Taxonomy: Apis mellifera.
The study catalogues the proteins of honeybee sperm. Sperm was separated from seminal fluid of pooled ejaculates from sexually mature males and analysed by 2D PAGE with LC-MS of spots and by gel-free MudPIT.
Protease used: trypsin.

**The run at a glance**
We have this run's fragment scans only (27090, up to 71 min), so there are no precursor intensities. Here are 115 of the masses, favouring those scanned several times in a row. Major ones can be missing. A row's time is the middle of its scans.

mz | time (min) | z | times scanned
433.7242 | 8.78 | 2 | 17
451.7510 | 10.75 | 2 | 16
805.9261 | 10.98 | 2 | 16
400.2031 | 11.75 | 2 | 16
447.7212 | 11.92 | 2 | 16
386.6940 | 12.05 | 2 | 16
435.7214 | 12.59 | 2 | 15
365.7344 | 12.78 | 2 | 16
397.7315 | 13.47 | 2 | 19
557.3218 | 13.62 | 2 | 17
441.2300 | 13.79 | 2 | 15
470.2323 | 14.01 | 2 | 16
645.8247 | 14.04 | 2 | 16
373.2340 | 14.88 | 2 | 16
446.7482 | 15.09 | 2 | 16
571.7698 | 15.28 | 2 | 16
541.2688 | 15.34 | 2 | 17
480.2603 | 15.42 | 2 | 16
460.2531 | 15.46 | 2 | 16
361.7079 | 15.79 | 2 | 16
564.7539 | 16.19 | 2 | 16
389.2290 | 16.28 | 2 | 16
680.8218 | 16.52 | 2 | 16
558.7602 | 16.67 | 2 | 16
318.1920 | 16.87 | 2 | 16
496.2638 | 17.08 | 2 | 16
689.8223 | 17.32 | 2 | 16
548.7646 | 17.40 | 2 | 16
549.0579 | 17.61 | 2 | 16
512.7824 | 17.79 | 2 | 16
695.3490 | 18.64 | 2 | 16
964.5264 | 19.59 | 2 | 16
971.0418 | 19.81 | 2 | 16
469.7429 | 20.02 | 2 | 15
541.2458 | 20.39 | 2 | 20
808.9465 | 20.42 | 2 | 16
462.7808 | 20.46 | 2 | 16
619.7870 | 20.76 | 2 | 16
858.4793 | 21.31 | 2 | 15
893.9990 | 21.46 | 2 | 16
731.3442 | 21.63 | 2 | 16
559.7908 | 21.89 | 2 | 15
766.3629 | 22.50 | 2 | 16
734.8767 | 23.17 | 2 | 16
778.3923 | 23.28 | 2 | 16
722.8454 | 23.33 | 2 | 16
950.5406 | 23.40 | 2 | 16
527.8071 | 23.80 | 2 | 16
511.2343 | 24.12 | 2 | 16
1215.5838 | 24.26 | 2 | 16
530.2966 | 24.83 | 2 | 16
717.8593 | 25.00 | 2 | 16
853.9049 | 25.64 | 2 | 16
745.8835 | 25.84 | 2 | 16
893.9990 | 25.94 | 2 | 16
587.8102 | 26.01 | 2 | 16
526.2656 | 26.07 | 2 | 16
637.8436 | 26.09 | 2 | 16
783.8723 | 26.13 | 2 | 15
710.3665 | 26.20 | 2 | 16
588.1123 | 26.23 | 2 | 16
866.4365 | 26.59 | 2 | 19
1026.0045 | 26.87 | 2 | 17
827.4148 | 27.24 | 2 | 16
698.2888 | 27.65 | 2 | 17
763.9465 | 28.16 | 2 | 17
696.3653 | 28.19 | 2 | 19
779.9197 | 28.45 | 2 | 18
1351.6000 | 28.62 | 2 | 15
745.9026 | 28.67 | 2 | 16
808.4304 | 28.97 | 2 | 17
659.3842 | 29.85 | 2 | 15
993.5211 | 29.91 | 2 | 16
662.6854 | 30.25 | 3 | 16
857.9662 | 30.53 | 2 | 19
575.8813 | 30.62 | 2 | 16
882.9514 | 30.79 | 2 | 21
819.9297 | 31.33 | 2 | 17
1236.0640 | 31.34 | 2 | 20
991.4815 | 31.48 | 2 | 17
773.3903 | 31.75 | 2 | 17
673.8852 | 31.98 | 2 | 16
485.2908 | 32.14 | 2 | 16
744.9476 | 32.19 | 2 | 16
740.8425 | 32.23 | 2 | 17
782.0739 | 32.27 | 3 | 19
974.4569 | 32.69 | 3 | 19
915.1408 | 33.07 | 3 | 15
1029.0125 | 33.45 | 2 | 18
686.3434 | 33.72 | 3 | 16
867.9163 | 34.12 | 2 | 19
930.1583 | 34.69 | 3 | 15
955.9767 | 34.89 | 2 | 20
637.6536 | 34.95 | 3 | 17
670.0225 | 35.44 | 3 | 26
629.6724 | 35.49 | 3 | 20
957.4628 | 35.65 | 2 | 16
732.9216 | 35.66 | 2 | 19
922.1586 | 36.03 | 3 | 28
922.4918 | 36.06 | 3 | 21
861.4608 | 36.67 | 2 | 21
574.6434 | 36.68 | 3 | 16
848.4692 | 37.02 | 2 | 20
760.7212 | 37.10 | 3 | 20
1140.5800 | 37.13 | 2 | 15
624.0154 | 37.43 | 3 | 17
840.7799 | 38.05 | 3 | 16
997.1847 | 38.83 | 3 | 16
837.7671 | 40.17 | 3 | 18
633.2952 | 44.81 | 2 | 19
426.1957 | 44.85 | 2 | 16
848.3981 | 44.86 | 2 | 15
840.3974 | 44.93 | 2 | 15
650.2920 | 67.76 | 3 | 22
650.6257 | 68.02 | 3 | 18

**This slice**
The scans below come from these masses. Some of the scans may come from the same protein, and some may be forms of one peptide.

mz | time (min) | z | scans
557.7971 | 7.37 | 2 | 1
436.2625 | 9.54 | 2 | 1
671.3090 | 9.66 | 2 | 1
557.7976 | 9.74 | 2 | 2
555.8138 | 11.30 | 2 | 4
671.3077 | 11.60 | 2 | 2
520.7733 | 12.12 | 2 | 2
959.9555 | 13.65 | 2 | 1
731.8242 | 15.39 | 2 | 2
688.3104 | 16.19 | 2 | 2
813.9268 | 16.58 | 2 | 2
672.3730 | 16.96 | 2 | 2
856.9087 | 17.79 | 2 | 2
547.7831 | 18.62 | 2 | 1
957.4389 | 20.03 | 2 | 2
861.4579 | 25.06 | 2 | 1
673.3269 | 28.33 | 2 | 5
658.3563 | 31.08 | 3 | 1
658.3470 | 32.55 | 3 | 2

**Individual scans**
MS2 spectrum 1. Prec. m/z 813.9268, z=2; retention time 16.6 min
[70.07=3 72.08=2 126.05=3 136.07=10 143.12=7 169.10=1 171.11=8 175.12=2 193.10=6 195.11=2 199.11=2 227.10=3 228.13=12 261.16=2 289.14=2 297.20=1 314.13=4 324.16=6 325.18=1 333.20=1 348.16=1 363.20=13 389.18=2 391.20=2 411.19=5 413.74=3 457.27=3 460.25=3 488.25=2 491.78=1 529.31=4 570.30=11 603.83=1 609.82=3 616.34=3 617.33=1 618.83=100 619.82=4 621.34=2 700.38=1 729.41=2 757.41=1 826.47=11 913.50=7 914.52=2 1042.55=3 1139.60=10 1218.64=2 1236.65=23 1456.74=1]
Peak identities: y(1) 175.12; y(3) 333.20; y(5) 529.31; y(6) 616.34; y(7) 729.41; y(8) 826.47; y(8)^2 413.74; y(9) 913.50; y(9)^2 457.27; y(10) 1042.55; y(11) 1139.60; y(11)^2 570.30; y(12) 1236.65; y(12)^2 618.83; y(13)^2 700.38; y(14) 1456.74; b(2) 171.11; b(3) 228.13; b(4) 391.20; b(5) 488.25; y(12)-H2O 1218.64; y(12)-H2O^2 609.82; a(2) 143.12; a(4) 363.20; a(5) 460.25; int(PP) 195.11; int(PE-CO) 199.11; int(PE) 227.10; int(PES) 314.13; int(PPE) 324.16; int(PPES) 411.19; imm P 70.07; imm V 72.08; imm Y 136.07
Likeliest peptide: AVGYPPESPLSPVSAR 99%
Source protein: Keratin-associated protein 16-1-like (LOC113218988, A0A7M7MNB2) (or a close relative)

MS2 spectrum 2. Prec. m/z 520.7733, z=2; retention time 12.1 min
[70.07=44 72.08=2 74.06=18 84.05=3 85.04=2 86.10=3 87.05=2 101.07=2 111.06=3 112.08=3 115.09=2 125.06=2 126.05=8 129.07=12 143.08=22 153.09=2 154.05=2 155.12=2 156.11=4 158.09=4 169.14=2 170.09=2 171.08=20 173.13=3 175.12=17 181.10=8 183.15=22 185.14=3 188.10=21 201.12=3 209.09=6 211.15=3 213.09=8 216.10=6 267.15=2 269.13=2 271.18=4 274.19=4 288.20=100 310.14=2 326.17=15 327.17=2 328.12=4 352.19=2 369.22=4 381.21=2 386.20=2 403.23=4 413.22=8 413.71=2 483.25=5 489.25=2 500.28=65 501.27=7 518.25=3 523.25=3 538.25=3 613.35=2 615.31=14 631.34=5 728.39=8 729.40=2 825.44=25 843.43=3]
Peak identities: y(1) 175.12; y(2) 288.20; y(3) 403.23; y(4) 500.28; y(5) 615.31; y(6) 728.39; y(7) 825.44; y(7)^2 413.22; b(2) 216.10; y(1)-NH3 158.09; y(2)-NH3 271.18; y(3)-NH3 386.20; y(4)-NH3 483.25; b(5)-H2O 523.25; a(1) 87.05; a(2) 188.10; int(PL-CO) 183.15; int(PL) 211.15; int(DP) 213.09; int(PLD) 326.17; int(DPD) 328.12; int(PLDPD) 538.25; imm P 70.07; imm L/I 86.10; int(PLD) iso1 327.17; y(6) iso1 729.40
Likeliest peptide: NTPLDPDLR 99%
Source protein: Stabilizer of axonemal microtubules 1 isoform X1 (725523, A0A7M7H2L2)

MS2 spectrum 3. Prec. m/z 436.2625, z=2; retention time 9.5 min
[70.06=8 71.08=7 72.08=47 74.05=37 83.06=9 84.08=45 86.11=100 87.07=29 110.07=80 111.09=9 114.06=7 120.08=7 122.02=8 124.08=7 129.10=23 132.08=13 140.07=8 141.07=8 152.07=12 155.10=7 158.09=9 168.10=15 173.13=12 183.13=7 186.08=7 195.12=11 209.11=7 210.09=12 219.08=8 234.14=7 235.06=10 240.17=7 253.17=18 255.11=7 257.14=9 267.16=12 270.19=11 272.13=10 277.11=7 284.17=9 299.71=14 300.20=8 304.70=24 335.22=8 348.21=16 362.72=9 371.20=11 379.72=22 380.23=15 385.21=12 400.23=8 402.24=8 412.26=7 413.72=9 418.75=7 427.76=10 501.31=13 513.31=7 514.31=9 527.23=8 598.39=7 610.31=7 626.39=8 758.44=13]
Peak identities: none made
Likeliest peptide: unknown

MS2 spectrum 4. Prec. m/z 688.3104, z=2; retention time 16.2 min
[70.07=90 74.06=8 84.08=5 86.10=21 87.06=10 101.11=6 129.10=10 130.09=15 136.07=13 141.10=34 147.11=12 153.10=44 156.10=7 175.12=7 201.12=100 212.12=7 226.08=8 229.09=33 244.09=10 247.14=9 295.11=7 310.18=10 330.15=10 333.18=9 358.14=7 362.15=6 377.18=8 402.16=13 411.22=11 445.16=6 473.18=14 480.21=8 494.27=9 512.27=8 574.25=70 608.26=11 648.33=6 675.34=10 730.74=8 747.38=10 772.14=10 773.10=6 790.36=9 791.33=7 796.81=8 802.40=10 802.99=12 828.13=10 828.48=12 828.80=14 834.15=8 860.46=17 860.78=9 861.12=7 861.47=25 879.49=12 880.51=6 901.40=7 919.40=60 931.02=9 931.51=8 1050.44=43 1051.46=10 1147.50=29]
Peak identities: y(1) 147.11; y(2) 310.18; y(3) 411.22; y(4) 512.27; y(5) 675.34; y(6) 790.36; y(7) 919.40; y(8) 1050.44; y(9) 1147.50; y(9)^2 574.25; y(1)-H2O 129.10; y(1)-NH3 130.09; y(4)-H2O 494.27; y(7)-H2O 901.40; a(2) 201.12; int(PME) 358.14; imm L/I 86.10; imm K 101.11; imm Y 136.07; y(8) iso1 1051.46
Likeliest peptide: DIPMEDYTTYK 99%
Source protein: Stabilizer of axonemal microtubules 1 isoform X1 (725523, A0A7M7H2L2)

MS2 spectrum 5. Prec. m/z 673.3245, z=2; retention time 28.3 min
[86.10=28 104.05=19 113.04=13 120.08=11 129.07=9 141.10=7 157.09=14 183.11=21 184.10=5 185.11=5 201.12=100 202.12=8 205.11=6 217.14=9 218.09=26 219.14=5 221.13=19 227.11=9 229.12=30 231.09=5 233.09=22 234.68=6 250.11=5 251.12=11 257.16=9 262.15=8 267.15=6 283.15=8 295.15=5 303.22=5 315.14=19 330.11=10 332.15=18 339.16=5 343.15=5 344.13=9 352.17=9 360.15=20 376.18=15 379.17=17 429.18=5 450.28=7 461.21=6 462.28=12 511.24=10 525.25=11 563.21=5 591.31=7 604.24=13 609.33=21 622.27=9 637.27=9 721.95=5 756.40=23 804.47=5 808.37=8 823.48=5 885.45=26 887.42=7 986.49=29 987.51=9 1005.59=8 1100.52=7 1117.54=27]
Peak identities: none made
Likeliest peptide: not identified

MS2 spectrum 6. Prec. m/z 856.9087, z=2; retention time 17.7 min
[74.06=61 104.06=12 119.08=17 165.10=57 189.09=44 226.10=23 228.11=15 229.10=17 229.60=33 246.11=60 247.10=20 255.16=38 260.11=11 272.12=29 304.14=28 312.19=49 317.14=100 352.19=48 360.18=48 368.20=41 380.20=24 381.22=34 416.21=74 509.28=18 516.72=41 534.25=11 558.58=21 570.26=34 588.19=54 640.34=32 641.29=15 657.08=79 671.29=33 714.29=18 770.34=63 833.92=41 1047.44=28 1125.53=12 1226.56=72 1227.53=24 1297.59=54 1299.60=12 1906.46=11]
Peak identities: y(3) 381.22; y(4) 509.28; y(5) 640.34; y(9) 1125.53; y(10) 1226.56; y(11) 1297.59; b(2) 189.09; b(3) 246.11; b(4) 317.14; b(5) 416.21; a(1) 74.06
Likeliest peptide: TSGAVATNEEIMQFSK 99%
Source protein: Mitochondrial proton/calcium exchanger protein (551843, A0A7M7TFS3)

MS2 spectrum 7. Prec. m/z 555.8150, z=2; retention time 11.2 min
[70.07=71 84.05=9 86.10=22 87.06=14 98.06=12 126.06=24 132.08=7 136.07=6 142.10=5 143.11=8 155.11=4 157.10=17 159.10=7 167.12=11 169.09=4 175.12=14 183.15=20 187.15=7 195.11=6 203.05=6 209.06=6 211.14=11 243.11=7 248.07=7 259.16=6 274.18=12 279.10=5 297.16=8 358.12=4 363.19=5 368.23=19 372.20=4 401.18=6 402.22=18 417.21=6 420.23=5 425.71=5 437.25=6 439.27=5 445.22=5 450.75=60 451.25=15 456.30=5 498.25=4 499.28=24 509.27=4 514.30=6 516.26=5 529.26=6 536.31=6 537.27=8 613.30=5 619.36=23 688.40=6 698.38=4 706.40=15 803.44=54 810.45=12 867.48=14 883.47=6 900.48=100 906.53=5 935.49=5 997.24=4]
Peak identities: y(1) 175.12; y(4) 456.30; y(5) 619.36; y(6) 706.40; y(7) 803.44; y(7)^2 402.22; y(8) 900.48; y(8)^2 450.75; y(9)^2 499.28; b(2) 211.14; y(3)-NH3 368.23; y(4)-NH3 439.27; y(6)-H2O 688.40; y(8)-NH3 883.47; a(2) 183.15; int(PP-CO) 167.12; int(AP) 169.09; int(PP) 195.11; int(PPSY) 445.22; int(PPPSYA) 613.30; imm P 70.07; imm L/I 86.10; imm Y 136.07
Likeliest peptide: IPPPSYAPIR 95%
Source protein: Stabilizer of axonemal microtubules 1 isoform X1 (725523, A0A7M7H2L2)

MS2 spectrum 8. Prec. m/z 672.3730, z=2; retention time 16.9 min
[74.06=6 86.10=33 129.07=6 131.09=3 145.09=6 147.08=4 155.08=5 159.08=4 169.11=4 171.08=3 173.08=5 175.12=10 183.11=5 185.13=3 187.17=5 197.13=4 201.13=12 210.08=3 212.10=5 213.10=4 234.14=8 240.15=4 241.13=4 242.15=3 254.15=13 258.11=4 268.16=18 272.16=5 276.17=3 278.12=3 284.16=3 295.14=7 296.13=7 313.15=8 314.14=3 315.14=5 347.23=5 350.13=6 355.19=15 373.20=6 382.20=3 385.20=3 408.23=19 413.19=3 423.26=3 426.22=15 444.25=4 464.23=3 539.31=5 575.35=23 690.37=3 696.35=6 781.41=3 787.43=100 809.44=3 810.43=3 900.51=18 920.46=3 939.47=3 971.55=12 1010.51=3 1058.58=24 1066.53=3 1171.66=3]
Peak identities: y(1) 175.12; y(2) 276.17; y(5) 575.35; y(6) 690.37; y(7) 787.43; y(8) 900.51; y(9) 971.55; y(10) 1058.58; y(11) 1171.66; b(4) 373.20; b(5) 444.25; y(7)-H2O^2 385.20; b(2)-H2O 155.08; b(3)-H2O 268.16; b(4)-H2O 355.19; b(6)-H2O 539.31; a(2) 145.09; int(SA) 159.08; int(IS-H2O) 183.11; int(AL) 185.13; int(IS) 201.13; int(ISA-H2O) 254.15; int(ISA) 272.16; int(PDT-H2O) 296.13; int(PDT) 314.14; imm T 74.06; imm L/I 86.10
Likeliest peptide: ATISALPDTVVTR 90%
Source protein: Mitochondrial proton/calcium exchanger protein (551843, A0A7M7TFS3)
Probable second peptide in the scan: SSTGAEISFDISK [z=2] - y(2) 234.14; y(3) 347.23; y(6) 696.35; y(7) 809.44; y(10) 1066.53

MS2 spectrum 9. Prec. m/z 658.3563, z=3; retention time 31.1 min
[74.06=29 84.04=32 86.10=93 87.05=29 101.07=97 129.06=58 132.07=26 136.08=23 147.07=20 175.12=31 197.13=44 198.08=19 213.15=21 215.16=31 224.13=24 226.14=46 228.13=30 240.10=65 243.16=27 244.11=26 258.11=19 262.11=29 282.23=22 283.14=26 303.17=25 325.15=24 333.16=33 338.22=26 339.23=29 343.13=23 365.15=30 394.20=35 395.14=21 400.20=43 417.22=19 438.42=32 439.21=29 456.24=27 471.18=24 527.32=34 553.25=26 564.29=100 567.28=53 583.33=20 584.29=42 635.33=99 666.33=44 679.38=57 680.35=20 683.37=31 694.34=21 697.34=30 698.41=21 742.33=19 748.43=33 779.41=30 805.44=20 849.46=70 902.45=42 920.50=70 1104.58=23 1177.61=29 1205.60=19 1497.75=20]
Peak identities: y(1) 175.12; y(2) 303.17; y(3) 417.22; y(4) 564.29; y(5) 635.33; y(6) 748.43; y(7) 849.46; y(8) 920.50; y(10) 1177.61; b(5) 584.29; y(3)-NH3 400.20; y(8)-H2O 902.45; b(3)-NH3 338.22; b(5)-NH3 567.28; b(6)-H2O 679.38; b(6)-NH3 680.35; b(7)-NH3 779.41; a(1) 101.07; int(IN) 228.13; int(EQ-H2O) 240.10; int(EQ) 258.11; int(IIND) 456.24; imm T 74.06; imm E-H2O 84.04; imm L/I 86.10; imm N 87.05
Likeliest peptide: QIINDLVEQATIAFNQR 99%
Source protein: Coiled-coil domain-containing protein 63-like (LOC410850, A0A7M7R528)

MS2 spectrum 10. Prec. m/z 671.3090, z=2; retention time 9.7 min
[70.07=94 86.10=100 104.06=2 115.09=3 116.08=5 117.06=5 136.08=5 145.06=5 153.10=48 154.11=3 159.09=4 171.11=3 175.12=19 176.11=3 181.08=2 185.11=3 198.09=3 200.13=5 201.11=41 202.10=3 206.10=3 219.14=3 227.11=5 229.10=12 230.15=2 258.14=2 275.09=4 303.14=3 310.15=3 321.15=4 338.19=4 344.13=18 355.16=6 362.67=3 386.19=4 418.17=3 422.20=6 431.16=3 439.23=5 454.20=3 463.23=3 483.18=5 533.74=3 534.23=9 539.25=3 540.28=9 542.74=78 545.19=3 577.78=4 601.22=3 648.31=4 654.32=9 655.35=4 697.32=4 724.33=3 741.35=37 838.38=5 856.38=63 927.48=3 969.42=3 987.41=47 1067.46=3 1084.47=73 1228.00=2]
Peak identities: y(1) 175.12; y(2) 338.19; y(3) 439.23; y(4) 540.28; y(5) 654.32; y(6) 741.35; y(7) 856.38; y(8) 987.41; y(9) 1084.47; y(9)^2 542.74; b(2) 145.06; b(3) 258.14; y(2)-NH3 321.15; y(3)-NH3 422.20; y(6)-NH3 724.33; y(6)-NH3^2 362.67; y(7)-H2O 838.38; y(8)-H2O 969.42; y(9)-NH3 1067.46; y(9)-H2O^2 533.74; y(9)-NH3^2 534.23; a(2) 117.06; a(3) 230.15; int(PM-CO) 201.11; int(PM) 229.10; int(PMD) 344.13; int(PMDS) 431.16; imm P 70.07; imm L/I 86.10; imm Y 136.08
Likeliest peptide: SGLPMDSNTTYR 99%
Source protein: Stabilizer of axonemal microtubules 1 isoform X1 (725523, A0A7M7H2L2)

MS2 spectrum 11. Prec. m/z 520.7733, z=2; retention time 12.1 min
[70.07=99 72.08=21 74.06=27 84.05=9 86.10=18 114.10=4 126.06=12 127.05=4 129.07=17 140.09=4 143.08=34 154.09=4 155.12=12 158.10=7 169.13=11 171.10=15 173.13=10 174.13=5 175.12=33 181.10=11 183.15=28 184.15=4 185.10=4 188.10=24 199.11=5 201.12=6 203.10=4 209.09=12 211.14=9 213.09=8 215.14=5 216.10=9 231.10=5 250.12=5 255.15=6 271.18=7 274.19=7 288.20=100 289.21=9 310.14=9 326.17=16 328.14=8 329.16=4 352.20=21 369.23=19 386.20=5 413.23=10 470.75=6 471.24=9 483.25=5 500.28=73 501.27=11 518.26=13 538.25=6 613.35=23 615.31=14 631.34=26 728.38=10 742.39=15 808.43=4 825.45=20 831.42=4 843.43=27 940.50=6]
Same precursor as scan 2 and at about the same time. Recurring here: scan 2's b(2), y(1), y(2), y(4), y(5), y(6), y(7) and y(7)^2.
Peak identities: y(1) 175.12; y(2) 288.20; y(4) 500.28; y(5) 615.31; y(6) 728.38; y(7) 825.45; y(7)^2 413.23; b(2) 216.10; y(1)-NH3 158.10; y(2)-NH3 271.18; y(3)-NH3 386.20; y(4)-NH3 483.25; y(7)-NH3 808.43; a(2) 188.10; int(TP-H2O) 181.10; int(PL-CO) 183.15; int(TP) 199.11; int(PL) 211.14; int(DP) 213.09; int(PLD) 326.17; int(PLDPD) 538.25; imm P 70.07; imm T 74.06; imm L/I 86.10; y(4) iso1 501.27
Likeliest peptide: NTPLDPDLR 99%
Source protein: Stabilizer of axonemal microtubules 1 isoform X1 (725523, A0A7M7H2L2)

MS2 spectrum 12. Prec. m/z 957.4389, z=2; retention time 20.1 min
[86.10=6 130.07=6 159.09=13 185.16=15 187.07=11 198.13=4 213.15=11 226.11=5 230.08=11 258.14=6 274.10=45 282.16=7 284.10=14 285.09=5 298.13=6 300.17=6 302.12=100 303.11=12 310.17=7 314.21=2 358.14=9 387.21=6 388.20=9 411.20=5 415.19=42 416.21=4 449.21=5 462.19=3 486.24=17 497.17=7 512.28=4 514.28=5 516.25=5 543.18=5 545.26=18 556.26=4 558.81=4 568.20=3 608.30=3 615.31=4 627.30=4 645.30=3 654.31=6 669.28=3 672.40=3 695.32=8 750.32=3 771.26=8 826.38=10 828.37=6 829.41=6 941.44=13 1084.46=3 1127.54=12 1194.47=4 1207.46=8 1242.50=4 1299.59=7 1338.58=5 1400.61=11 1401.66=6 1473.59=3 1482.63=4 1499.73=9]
Peak identities: y(2) 310.17; y(4) 512.28; y(7) 828.37; y(8) 941.44; y(10) 1127.54; y(11) 1242.50; y(12) 1299.59; y(13) 1400.61; y(14) 1499.73; y(14)^2 750.32; b(2) 302.12; b(3) 415.19; b(4) 514.28; b(5) 615.31; y(5)-H2O 608.30; y(14)-NH3 1482.63; b(2)-H2O 284.10; b(6)-H2O 654.31; b(8)-H2O 826.38; a(3) 387.21; int(GE) 187.07; int(DN) 230.08; int(VTG) 258.14; int(TGD) 274.10; int(WL) 300.17; imm L/I 86.10; imm W 159.09
Likeliest peptide: DWLVTGDGEISDNTTYK 99%
Source protein: Stabilizer of axonemal microtubules 1 isoform X1 (725523, A0A7M7H2L2)

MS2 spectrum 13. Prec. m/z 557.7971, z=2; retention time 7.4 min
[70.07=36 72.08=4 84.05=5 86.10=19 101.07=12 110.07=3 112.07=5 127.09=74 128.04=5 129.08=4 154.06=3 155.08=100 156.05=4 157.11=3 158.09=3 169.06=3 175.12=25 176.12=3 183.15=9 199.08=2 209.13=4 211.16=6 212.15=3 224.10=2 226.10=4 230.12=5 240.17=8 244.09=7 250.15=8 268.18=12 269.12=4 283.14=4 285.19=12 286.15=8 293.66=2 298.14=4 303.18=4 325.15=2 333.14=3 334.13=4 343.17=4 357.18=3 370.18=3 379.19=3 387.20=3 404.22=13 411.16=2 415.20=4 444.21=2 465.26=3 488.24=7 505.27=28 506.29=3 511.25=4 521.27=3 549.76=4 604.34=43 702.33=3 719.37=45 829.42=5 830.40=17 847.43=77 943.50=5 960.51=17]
Peak identities: y(1) 175.12; y(2) 303.18; y(3) 404.22; y(4) 505.27; y(5) 604.34; y(6) 719.37; y(7) 847.43; y(8) 960.51; b(2) 155.08; b(5) 511.25; y(1)-H2O 157.11; y(1)-NH3 158.09; y(2)-NH3 286.15; y(3)-NH3 387.20; y(7)-H2O 829.42; y(7)-NH3 830.40; y(8)-NH3 943.50; b(3)-H2O 250.15; b(4)-NH3 379.19; a(2) 127.09; int(TQ) 230.12; int(QD) 244.09; int(IQD) 357.18; int(QDVT) 444.21; imm V 72.08; imm Q-NH3 84.05; imm L/I 86.10; imm Q 101.07
Likeliest peptide: GPIQDVTTQR 99%
Source protein: Stabilizer of axonemal microtubules 1 isoform X1 (725523, A0A7M7H2L2)

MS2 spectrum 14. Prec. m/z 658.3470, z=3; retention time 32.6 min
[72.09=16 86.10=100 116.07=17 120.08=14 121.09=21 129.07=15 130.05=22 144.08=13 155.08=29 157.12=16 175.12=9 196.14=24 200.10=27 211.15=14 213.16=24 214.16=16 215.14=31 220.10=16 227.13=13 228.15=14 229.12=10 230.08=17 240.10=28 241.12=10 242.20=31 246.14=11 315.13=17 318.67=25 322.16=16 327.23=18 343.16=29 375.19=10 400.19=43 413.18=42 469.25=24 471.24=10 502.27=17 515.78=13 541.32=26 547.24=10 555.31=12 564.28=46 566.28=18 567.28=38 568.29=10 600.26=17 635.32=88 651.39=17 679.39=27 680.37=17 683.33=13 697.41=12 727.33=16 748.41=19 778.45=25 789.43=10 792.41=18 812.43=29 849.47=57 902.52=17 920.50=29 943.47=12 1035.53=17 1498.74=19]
Same precursor as scan 9. The peaks in common include scan 9's y(1), y(4), y(5), y(7) and y(8).
Peak identities: y(1) 175.12; y(4) 564.28; y(5) 635.32; y(6) 748.41; y(7) 849.47; y(8) 920.50; b(6) 697.41; y(3)-NH3 400.19; y(4)-NH3 547.24; y(8)-H2O 902.52; y(9)-H2O^2 515.78; b(5)-H2O 566.28; b(5)-NH3 567.28; b(6)-H2O 679.39; b(6)-NH3 680.37; b(7)-H2O 778.45; b(9)-H2O 1035.53; a(2) 214.16; a(3) 327.23; int(QA) 200.10; int(LV) 213.16; int(TI) 215.14; int(DL) 229.12; int(ND) 230.08; imm L/I 86.10; imm F 120.08; b(5)-NH3 iso1 568.29
Likeliest peptide: QIINDLVEQATIAFNQR 90%
Source protein: Coiled-coil domain-containing protein 63-like (LOC410850, A0A7M7R528)

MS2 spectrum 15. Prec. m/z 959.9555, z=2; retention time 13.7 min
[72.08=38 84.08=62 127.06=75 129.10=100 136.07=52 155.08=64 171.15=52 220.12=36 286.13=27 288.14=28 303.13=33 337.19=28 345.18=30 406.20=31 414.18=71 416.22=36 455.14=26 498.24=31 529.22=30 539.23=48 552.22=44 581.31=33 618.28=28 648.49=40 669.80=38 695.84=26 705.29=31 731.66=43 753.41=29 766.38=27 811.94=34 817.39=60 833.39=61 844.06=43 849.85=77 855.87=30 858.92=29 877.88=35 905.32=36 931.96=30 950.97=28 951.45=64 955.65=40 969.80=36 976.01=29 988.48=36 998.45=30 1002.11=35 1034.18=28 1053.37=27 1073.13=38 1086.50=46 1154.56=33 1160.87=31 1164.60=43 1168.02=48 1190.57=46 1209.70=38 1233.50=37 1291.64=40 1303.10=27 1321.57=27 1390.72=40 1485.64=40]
Peak identities: y(4) 581.31; y(6) 833.39; y(9) 1190.57; y(10) 1291.64; y(11) 1390.72; y(11)^2 695.84; y(13)^2 817.39; b(2) 155.08; b(3) 286.13; b(4) 414.18; b(5) 529.22; b(10) 1086.50; b(12)^2 669.80; b(13) 1485.64; y(1)-H2O 129.10; y(3)-H2O 416.22; b(12)-NH3 1321.57; b(15)-H2O^2 877.88; precursor-H2O^2 950.97; precursor-NH3^2 951.45; imm V 72.08
Likeliest peptide: GPMQDVTTQKHDFTWK 99%
Source protein: Stabilizer of axonemal microtubules 1 isoform X1 (725523, A0A7M7H2L2)

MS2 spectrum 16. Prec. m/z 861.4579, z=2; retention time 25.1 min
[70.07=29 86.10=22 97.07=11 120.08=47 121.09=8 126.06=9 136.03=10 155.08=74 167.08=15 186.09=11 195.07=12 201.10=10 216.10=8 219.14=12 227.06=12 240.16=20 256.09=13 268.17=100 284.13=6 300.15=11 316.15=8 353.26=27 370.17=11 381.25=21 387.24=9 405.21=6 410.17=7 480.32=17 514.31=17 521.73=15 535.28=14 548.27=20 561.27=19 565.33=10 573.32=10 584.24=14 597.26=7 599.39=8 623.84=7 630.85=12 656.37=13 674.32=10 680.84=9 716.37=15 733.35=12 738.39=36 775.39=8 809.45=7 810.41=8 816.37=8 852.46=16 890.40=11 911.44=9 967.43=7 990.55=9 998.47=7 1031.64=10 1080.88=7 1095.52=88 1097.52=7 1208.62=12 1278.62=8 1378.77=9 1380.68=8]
Peak identities: y(5) 535.28; y(7) 810.41; y(8) 911.44; y(9) 998.47; y(10) 1095.52; y(10)^2 548.27; y(11) 1208.62; y(13) 1378.77; y(14)^2 738.39; b(5) 514.31; y(13)-H2O^2 680.84; precursor-H2O^2 852.46; int(PGL) 268.17; int(PGLL) 381.25; int(PSTFQ) 561.27; int(PGLLPS) 565.33; imm P 70.07; imm F 120.08
Likeliest peptide: VFPGLLPSTFQTATDK 99%
Source protein: Mitochondrial proton/calcium exchanger protein (551843, A0A7M7TFS3)

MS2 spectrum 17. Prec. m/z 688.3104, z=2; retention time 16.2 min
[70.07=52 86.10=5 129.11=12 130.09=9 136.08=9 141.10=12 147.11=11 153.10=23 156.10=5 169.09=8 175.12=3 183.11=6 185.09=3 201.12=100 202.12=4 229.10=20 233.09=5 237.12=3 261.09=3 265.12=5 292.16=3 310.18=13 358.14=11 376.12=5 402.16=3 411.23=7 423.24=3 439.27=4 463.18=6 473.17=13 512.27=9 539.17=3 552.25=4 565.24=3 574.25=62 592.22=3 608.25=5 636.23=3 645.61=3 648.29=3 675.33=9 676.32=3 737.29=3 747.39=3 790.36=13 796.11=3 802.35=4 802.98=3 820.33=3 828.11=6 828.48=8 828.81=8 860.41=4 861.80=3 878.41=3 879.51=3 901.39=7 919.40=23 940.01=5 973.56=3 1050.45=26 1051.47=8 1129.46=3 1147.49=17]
Same precursor as scan 4 and at about the same time. Recurring here: that scan's y(3), y(4), y(5), y(6), y(7), y(8), y(9) and y(9)^2.
Peak identities: y(1) 147.11; y(2) 310.18; y(3) 411.23; y(4) 512.27; y(5) 675.33; y(6) 790.36; y(7) 919.40; y(8) 1050.45; y(9) 1147.49; y(9)^2 574.25; y(1)-NH3 130.09; y(2)-H2O 292.16; y(7)-H2O 901.39; a(2) 201.12; int(PM) 229.10; int(YT-CO) 237.12; int(ME) 261.09; int(YT) 265.12; int(PME) 358.14; int(MED) 376.12; int(PMED) 473.17; int(MEDY) 539.17; int(PMEDY) 636.23; int(PMEDYT) 737.29; imm P 70.07; imm L/I 86.10; imm Y 136.08; y(5) iso1 676.32; y(8) iso1 1051.47
Likeliest peptide: DIPMEDYTTYK 99%
Source protein: Stabilizer of axonemal microtubules 1 isoform X1 (725523, A0A7M7H2L2)

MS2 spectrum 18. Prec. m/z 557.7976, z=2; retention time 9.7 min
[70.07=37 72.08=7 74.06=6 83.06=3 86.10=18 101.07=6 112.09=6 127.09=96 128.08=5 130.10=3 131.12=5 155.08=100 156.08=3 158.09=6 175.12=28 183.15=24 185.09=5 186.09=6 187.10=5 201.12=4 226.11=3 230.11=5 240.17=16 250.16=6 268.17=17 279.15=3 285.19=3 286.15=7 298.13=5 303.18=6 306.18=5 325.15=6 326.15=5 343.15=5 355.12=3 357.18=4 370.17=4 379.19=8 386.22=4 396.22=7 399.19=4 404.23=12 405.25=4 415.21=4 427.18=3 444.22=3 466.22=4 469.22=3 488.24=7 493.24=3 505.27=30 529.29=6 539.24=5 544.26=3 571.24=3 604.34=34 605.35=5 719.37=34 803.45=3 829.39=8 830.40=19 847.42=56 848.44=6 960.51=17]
Same precursor as scan 13, but 2 min later. Shared peaks include that scan's y(1), y(2), y(3), y(4), y(5), y(6), y(7) and y(8).
Peak identities: y(1) 175.12; y(2) 303.18; y(3) 404.23; y(4) 505.27; y(5) 604.34; y(6) 719.37; y(7) 847.42; y(8) 960.51; y(9)^2 529.29; b(2) 155.08; b(3) 268.17; b(4) 396.22; y(1)-NH3 158.09; y(2)-NH3 286.15; y(3)-H2O 386.22; y(4)-NH3 488.24; y(7)-NH3 830.40; y(7)-H2O^2 415.21; b(3)-H2O 250.16; b(5)-H2O 493.24; a(2) 127.09; a(3) 240.17; int(TQ) 230.11; int(IQD) 357.18; imm P 70.07; imm V 72.08; imm L/I 86.10; imm Q 101.07; imm R-NH3 112.09; y(5) iso1 605.35; y(7) iso1 848.44
Likeliest peptide: GPIQDVTTQR 99%
Source protein: Stabilizer of axonemal microtubules 1 isoform X1 (725523, A0A7M7H2L2)

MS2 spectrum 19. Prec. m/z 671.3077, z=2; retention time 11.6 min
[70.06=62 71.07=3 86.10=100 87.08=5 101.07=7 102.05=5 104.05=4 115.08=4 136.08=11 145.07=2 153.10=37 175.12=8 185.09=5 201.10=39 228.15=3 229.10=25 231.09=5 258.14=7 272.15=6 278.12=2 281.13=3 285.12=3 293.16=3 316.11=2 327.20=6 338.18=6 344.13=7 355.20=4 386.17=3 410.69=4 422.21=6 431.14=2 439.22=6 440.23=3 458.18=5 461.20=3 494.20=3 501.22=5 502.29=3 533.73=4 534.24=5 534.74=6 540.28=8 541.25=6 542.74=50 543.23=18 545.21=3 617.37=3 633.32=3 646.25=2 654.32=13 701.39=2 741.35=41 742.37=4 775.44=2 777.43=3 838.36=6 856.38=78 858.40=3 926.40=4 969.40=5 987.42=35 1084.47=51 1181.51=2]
Same precursor as scan 10, but 2 min later. Recurring here: scan 10's y(2), y(4), y(5), y(6), y(7), y(8), y(9) and y(9)^2.
Peak identities: y(1) 175.12; y(2) 338.18; y(3) 439.22; y(4) 540.28; y(5) 654.32; y(6) 741.35; y(7) 856.38; y(8) 987.42; y(8)^2 494.20; y(9) 1084.47; y(9)^2 542.74; b(2) 145.07; b(3) 258.14; b(4) 355.20; y(3)-NH3 422.21; y(7)-H2O 838.36; y(8)-H2O 969.40; y(9)-H2O^2 533.73; y(9)-NH3^2 534.24; a(4) 327.20; int(PM-CO) 201.10; int(PM) 229.10; int(PMD) 344.13; int(PMDSNT) 646.25; imm P 70.06; imm L/I 86.10; imm M 104.05; imm P iso1 71.07; y(9)-NH3^2 iso1 534.74; y(9)^2 iso1 543.23; y(6) iso1 742.37
Likeliest peptide: SGLPMDSNTTYR 99%
Source protein: Stabilizer of axonemal microtubules 1 isoform X1 (725523, A0A7M7H2L2)

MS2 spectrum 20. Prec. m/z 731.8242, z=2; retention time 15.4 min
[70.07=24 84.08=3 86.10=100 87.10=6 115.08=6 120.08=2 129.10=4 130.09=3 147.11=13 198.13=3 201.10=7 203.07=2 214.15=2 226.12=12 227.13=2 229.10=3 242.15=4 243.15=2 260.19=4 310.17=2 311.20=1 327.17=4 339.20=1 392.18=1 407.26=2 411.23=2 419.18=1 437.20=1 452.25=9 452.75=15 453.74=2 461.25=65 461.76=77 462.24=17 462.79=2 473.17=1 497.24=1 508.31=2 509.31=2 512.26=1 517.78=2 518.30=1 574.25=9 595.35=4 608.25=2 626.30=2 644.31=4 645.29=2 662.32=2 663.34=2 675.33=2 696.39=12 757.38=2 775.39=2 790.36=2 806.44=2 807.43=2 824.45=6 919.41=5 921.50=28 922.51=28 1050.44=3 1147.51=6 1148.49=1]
Compared with scan 4, the neutral mass is about 87.03 Da heavier. The peaks in common include that scan's y(3), y(4), y(5), y(6), y(7), y(8), y(9) and y(9)^2.
Peak identities: y(1) 147.11; y(2) 310.17; y(3) 411.23; y(4) 512.26; y(5) 675.33; y(6) 790.36; y(7) 919.41; y(8) 1050.44; y(9) 1147.51; y(9)^2 574.25; b(2) 203.07; y(1)-H2O 129.10; y(1)-NH3 130.09; int(PMED) 473.17; imm P 70.07; imm K-NH3 84.08; imm L/I 86.10; imm L/I iso1 87.10; y(9) iso1 1148.49
Likeliest peptide: SDIPMEDYTTYK 98%
Source protein: Stabilizer of axonemal microtubules 1 isoform X1 (725523, A0A7M7H2L2)

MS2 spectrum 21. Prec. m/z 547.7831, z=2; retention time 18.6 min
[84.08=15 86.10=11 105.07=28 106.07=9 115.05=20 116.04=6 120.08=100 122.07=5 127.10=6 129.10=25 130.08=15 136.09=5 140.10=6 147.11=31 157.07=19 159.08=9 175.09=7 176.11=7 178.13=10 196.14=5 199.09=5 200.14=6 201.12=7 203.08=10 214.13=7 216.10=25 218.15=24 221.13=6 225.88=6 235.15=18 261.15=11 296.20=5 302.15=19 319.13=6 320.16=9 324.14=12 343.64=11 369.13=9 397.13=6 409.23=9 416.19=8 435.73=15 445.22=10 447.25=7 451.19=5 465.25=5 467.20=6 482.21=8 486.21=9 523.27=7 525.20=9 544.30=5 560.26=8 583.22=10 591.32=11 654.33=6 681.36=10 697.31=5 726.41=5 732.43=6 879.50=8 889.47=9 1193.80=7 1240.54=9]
Peak identities: y(1) 147.11; y(2) 261.15; y(3) 447.25; y(6) 732.43; y(7) 879.50; b(2) 216.10; y(1)-H2O 129.10; y(1)-NH3 130.08; imm L/I 86.10; imm F 120.08
Likeliest peptide: SQFTALWNK 90%
Source protein: Coiled-coil domain-containing protein 63-like (LOC410850, A0A7M7R528)

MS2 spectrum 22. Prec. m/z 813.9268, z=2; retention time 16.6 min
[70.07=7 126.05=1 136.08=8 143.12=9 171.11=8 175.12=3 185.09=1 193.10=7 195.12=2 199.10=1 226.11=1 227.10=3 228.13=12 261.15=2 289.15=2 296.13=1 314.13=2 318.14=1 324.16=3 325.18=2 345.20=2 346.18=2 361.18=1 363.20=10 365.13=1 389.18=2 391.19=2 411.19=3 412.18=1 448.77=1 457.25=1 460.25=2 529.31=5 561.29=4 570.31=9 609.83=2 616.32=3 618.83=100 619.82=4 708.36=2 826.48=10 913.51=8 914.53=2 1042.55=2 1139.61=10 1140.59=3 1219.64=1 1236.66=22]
Same precursor as scan 1 and at about the same time. Shared peaks include scan 1's y(5), y(8), y(9), y(10), y(11), y(11)^2, y(12) and y(12)^2.
Peak identities: y(1) 175.12; y(5) 529.31; y(8) 826.48; y(9) 913.51; y(9)^2 457.25; y(10) 1042.55; y(11) 1139.61; y(11)^2 570.31; y(12) 1236.66; y(12)^2 618.83; b(2) 171.11; b(3) 228.13; b(4) 391.19; y(12)-NH3 1219.64; y(12)-H2O^2 609.83; a(2) 143.12; a(4) 363.20; int(SP) 185.09; int(PP) 195.12; int(PE-CO) 199.10; int(PE) 227.10; int(PES-H2O) 296.13; int(PES) 314.13; int(GYP) 318.14; int(PPE) 324.16; int(PPES) 411.19; imm P 70.07; imm Y 136.08; y(9) iso1 914.53; y(11) iso1 1140.59
Likeliest peptide: AVGYPPESPLSPVSAR 99%
Source protein: Keratin-associated protein 16-1-like (LOC113218988, A0A7M7MNB2) (or a close relative)

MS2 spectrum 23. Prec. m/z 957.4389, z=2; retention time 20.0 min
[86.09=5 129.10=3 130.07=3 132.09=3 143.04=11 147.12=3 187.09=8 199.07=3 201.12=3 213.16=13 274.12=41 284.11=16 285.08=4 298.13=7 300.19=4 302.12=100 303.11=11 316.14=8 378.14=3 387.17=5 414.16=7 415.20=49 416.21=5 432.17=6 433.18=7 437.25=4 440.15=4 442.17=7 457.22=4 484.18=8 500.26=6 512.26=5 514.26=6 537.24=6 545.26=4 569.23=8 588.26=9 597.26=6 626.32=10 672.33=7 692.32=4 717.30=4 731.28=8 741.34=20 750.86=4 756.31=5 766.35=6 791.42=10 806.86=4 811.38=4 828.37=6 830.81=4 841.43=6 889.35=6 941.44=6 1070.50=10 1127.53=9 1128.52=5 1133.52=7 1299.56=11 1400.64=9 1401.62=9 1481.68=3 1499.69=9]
The same precursor as scan 12 and at about the same time. The peaks in common include scan 12's b(2), b(3), y(7), y(8), y(10) and y(13).
Peak identities: y(1) 147.12; y(4) 512.26; y(5) 626.32; y(6) 741.34; y(7) 828.37; y(8) 941.44; y(9) 1070.50; y(10) 1127.53; y(12) 1299.56; y(13) 1400.64; y(14) 1499.69; y(15)^2 806.86; b(2) 302.12; b(3) 415.20; b(4) 514.26; b(6) 672.33; y(1)-H2O 129.10; y(13)-NH3^2 692.32; y(14)-H2O 1481.68; b(2)-H2O 284.11; a(2) 274.12; int(VT) 201.12; int(LV) 213.16; int(DNTT) 432.17; imm L/I 86.09; y(10) iso1 1128.52
Likeliest peptide: DWLVTGDGEISDNTTYK 99%
Source protein: Stabilizer of axonemal microtubules 1 isoform X1 (725523, A0A7M7H2L2)

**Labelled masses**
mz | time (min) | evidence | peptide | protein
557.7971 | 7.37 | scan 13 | GPIQDVTTQR | Stabilizer of axonemal microtubules 1 isoform X1 (A0A7M7H2L2)
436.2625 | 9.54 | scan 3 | unlabelled | -
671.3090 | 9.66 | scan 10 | SGLPMDSNTTYR | Stabilizer of axonemal microtubules 1 isoform X1 (A0A7M7H2L2)
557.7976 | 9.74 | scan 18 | GPIQDVTTQR | Stabilizer of axonemal microtubules 1 isoform X1 (A0A7M7H2L2)
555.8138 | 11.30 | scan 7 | IPPPSYAPIR | Stabilizer of axonemal microtubules 1 isoform X1 (A0A7M7H2L2)
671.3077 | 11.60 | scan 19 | SGLPMDSNTTYR | Stabilizer of axonemal microtubules 1 isoform X1 (A0A7M7H2L2)
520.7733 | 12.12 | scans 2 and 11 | NTPLDPDLR | Stabilizer of axonemal microtubules 1 isoform X1 (A0A7M7H2L2)
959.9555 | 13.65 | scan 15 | GPMQDVTTQKHDFTWK | Stabilizer of axonemal microtubules 1 isoform X1 (A0A7M7H2L2)
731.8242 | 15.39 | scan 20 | SDIPMEDYTTYK | Stabilizer of axonemal microtubules 1 isoform X1 (A0A7M7H2L2)
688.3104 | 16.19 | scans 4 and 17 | DIPMEDYTTYK | Stabilizer of axonemal microtubules 1 isoform X1 (A0A7M7H2L2)
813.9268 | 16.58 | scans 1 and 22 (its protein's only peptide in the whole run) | AVGYPPESPLSPVSAR | Keratin-associated protein 16-1-like (A0A7M7MNB2) (or a close relative) (rests on one peptide)
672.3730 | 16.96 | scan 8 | ATISALPDTVVTR | Mitochondrial proton/calcium exchanger protein (A0A7M7TFS3)
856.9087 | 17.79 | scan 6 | TSGAVATNEEIMQFSK | Mitochondrial proton/calcium exchanger protein (A0A7M7TFS3)
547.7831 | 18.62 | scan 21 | SQFTALWNK | Coiled-coil domain-containing protein 63-like (A0A7M7R528)
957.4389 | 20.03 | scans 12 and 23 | DWLVTGDGEISDNTTYK | Stabilizer of axonemal microtubules 1 isoform X1 (A0A7M7H2L2)
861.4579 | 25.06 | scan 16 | VFPGLLPSTFQTATDK | Mitochondrial proton/calcium exchanger protein (A0A7M7TFS3)
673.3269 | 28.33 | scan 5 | unlabelled | -
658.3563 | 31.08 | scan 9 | QIINDLVEQATIAFNQR | Coiled-coil domain-containing protein 63-like (A0A7M7R528)
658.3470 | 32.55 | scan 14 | QIINDLVEQATIAFNQR | Coiled-coil domain-containing protein 63-like (A0A7M7R528)

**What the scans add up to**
- Scans 2, 4, 7, 10, 11, 12, 13, 15, 17, 18, 19, 20 and 23: 8 peptides of Stabilizer of axonemal microtubules 1 isoform X1 (725523, A0A7M7H2L2). These scans cover residues 63-74, 92-108, 134-149, 189-198, 203-214, 344-353 and 360-368 of its 496 residues.
- Scans 6, 8 and 16: 3 peptides of Mitochondrial proton/calcium exchanger protein (551843, A0A7M7TFS3). These scans cover residues 204-219, 268-283 and 408-420 of its 773 residues.
- Scans 9, 14 and 21: 2 peptides of Coiled-coil domain-containing protein 63-like (LOC410850, A0A7M7R528). These scans cover residues 183-191 and 201-217 of its 548 residues.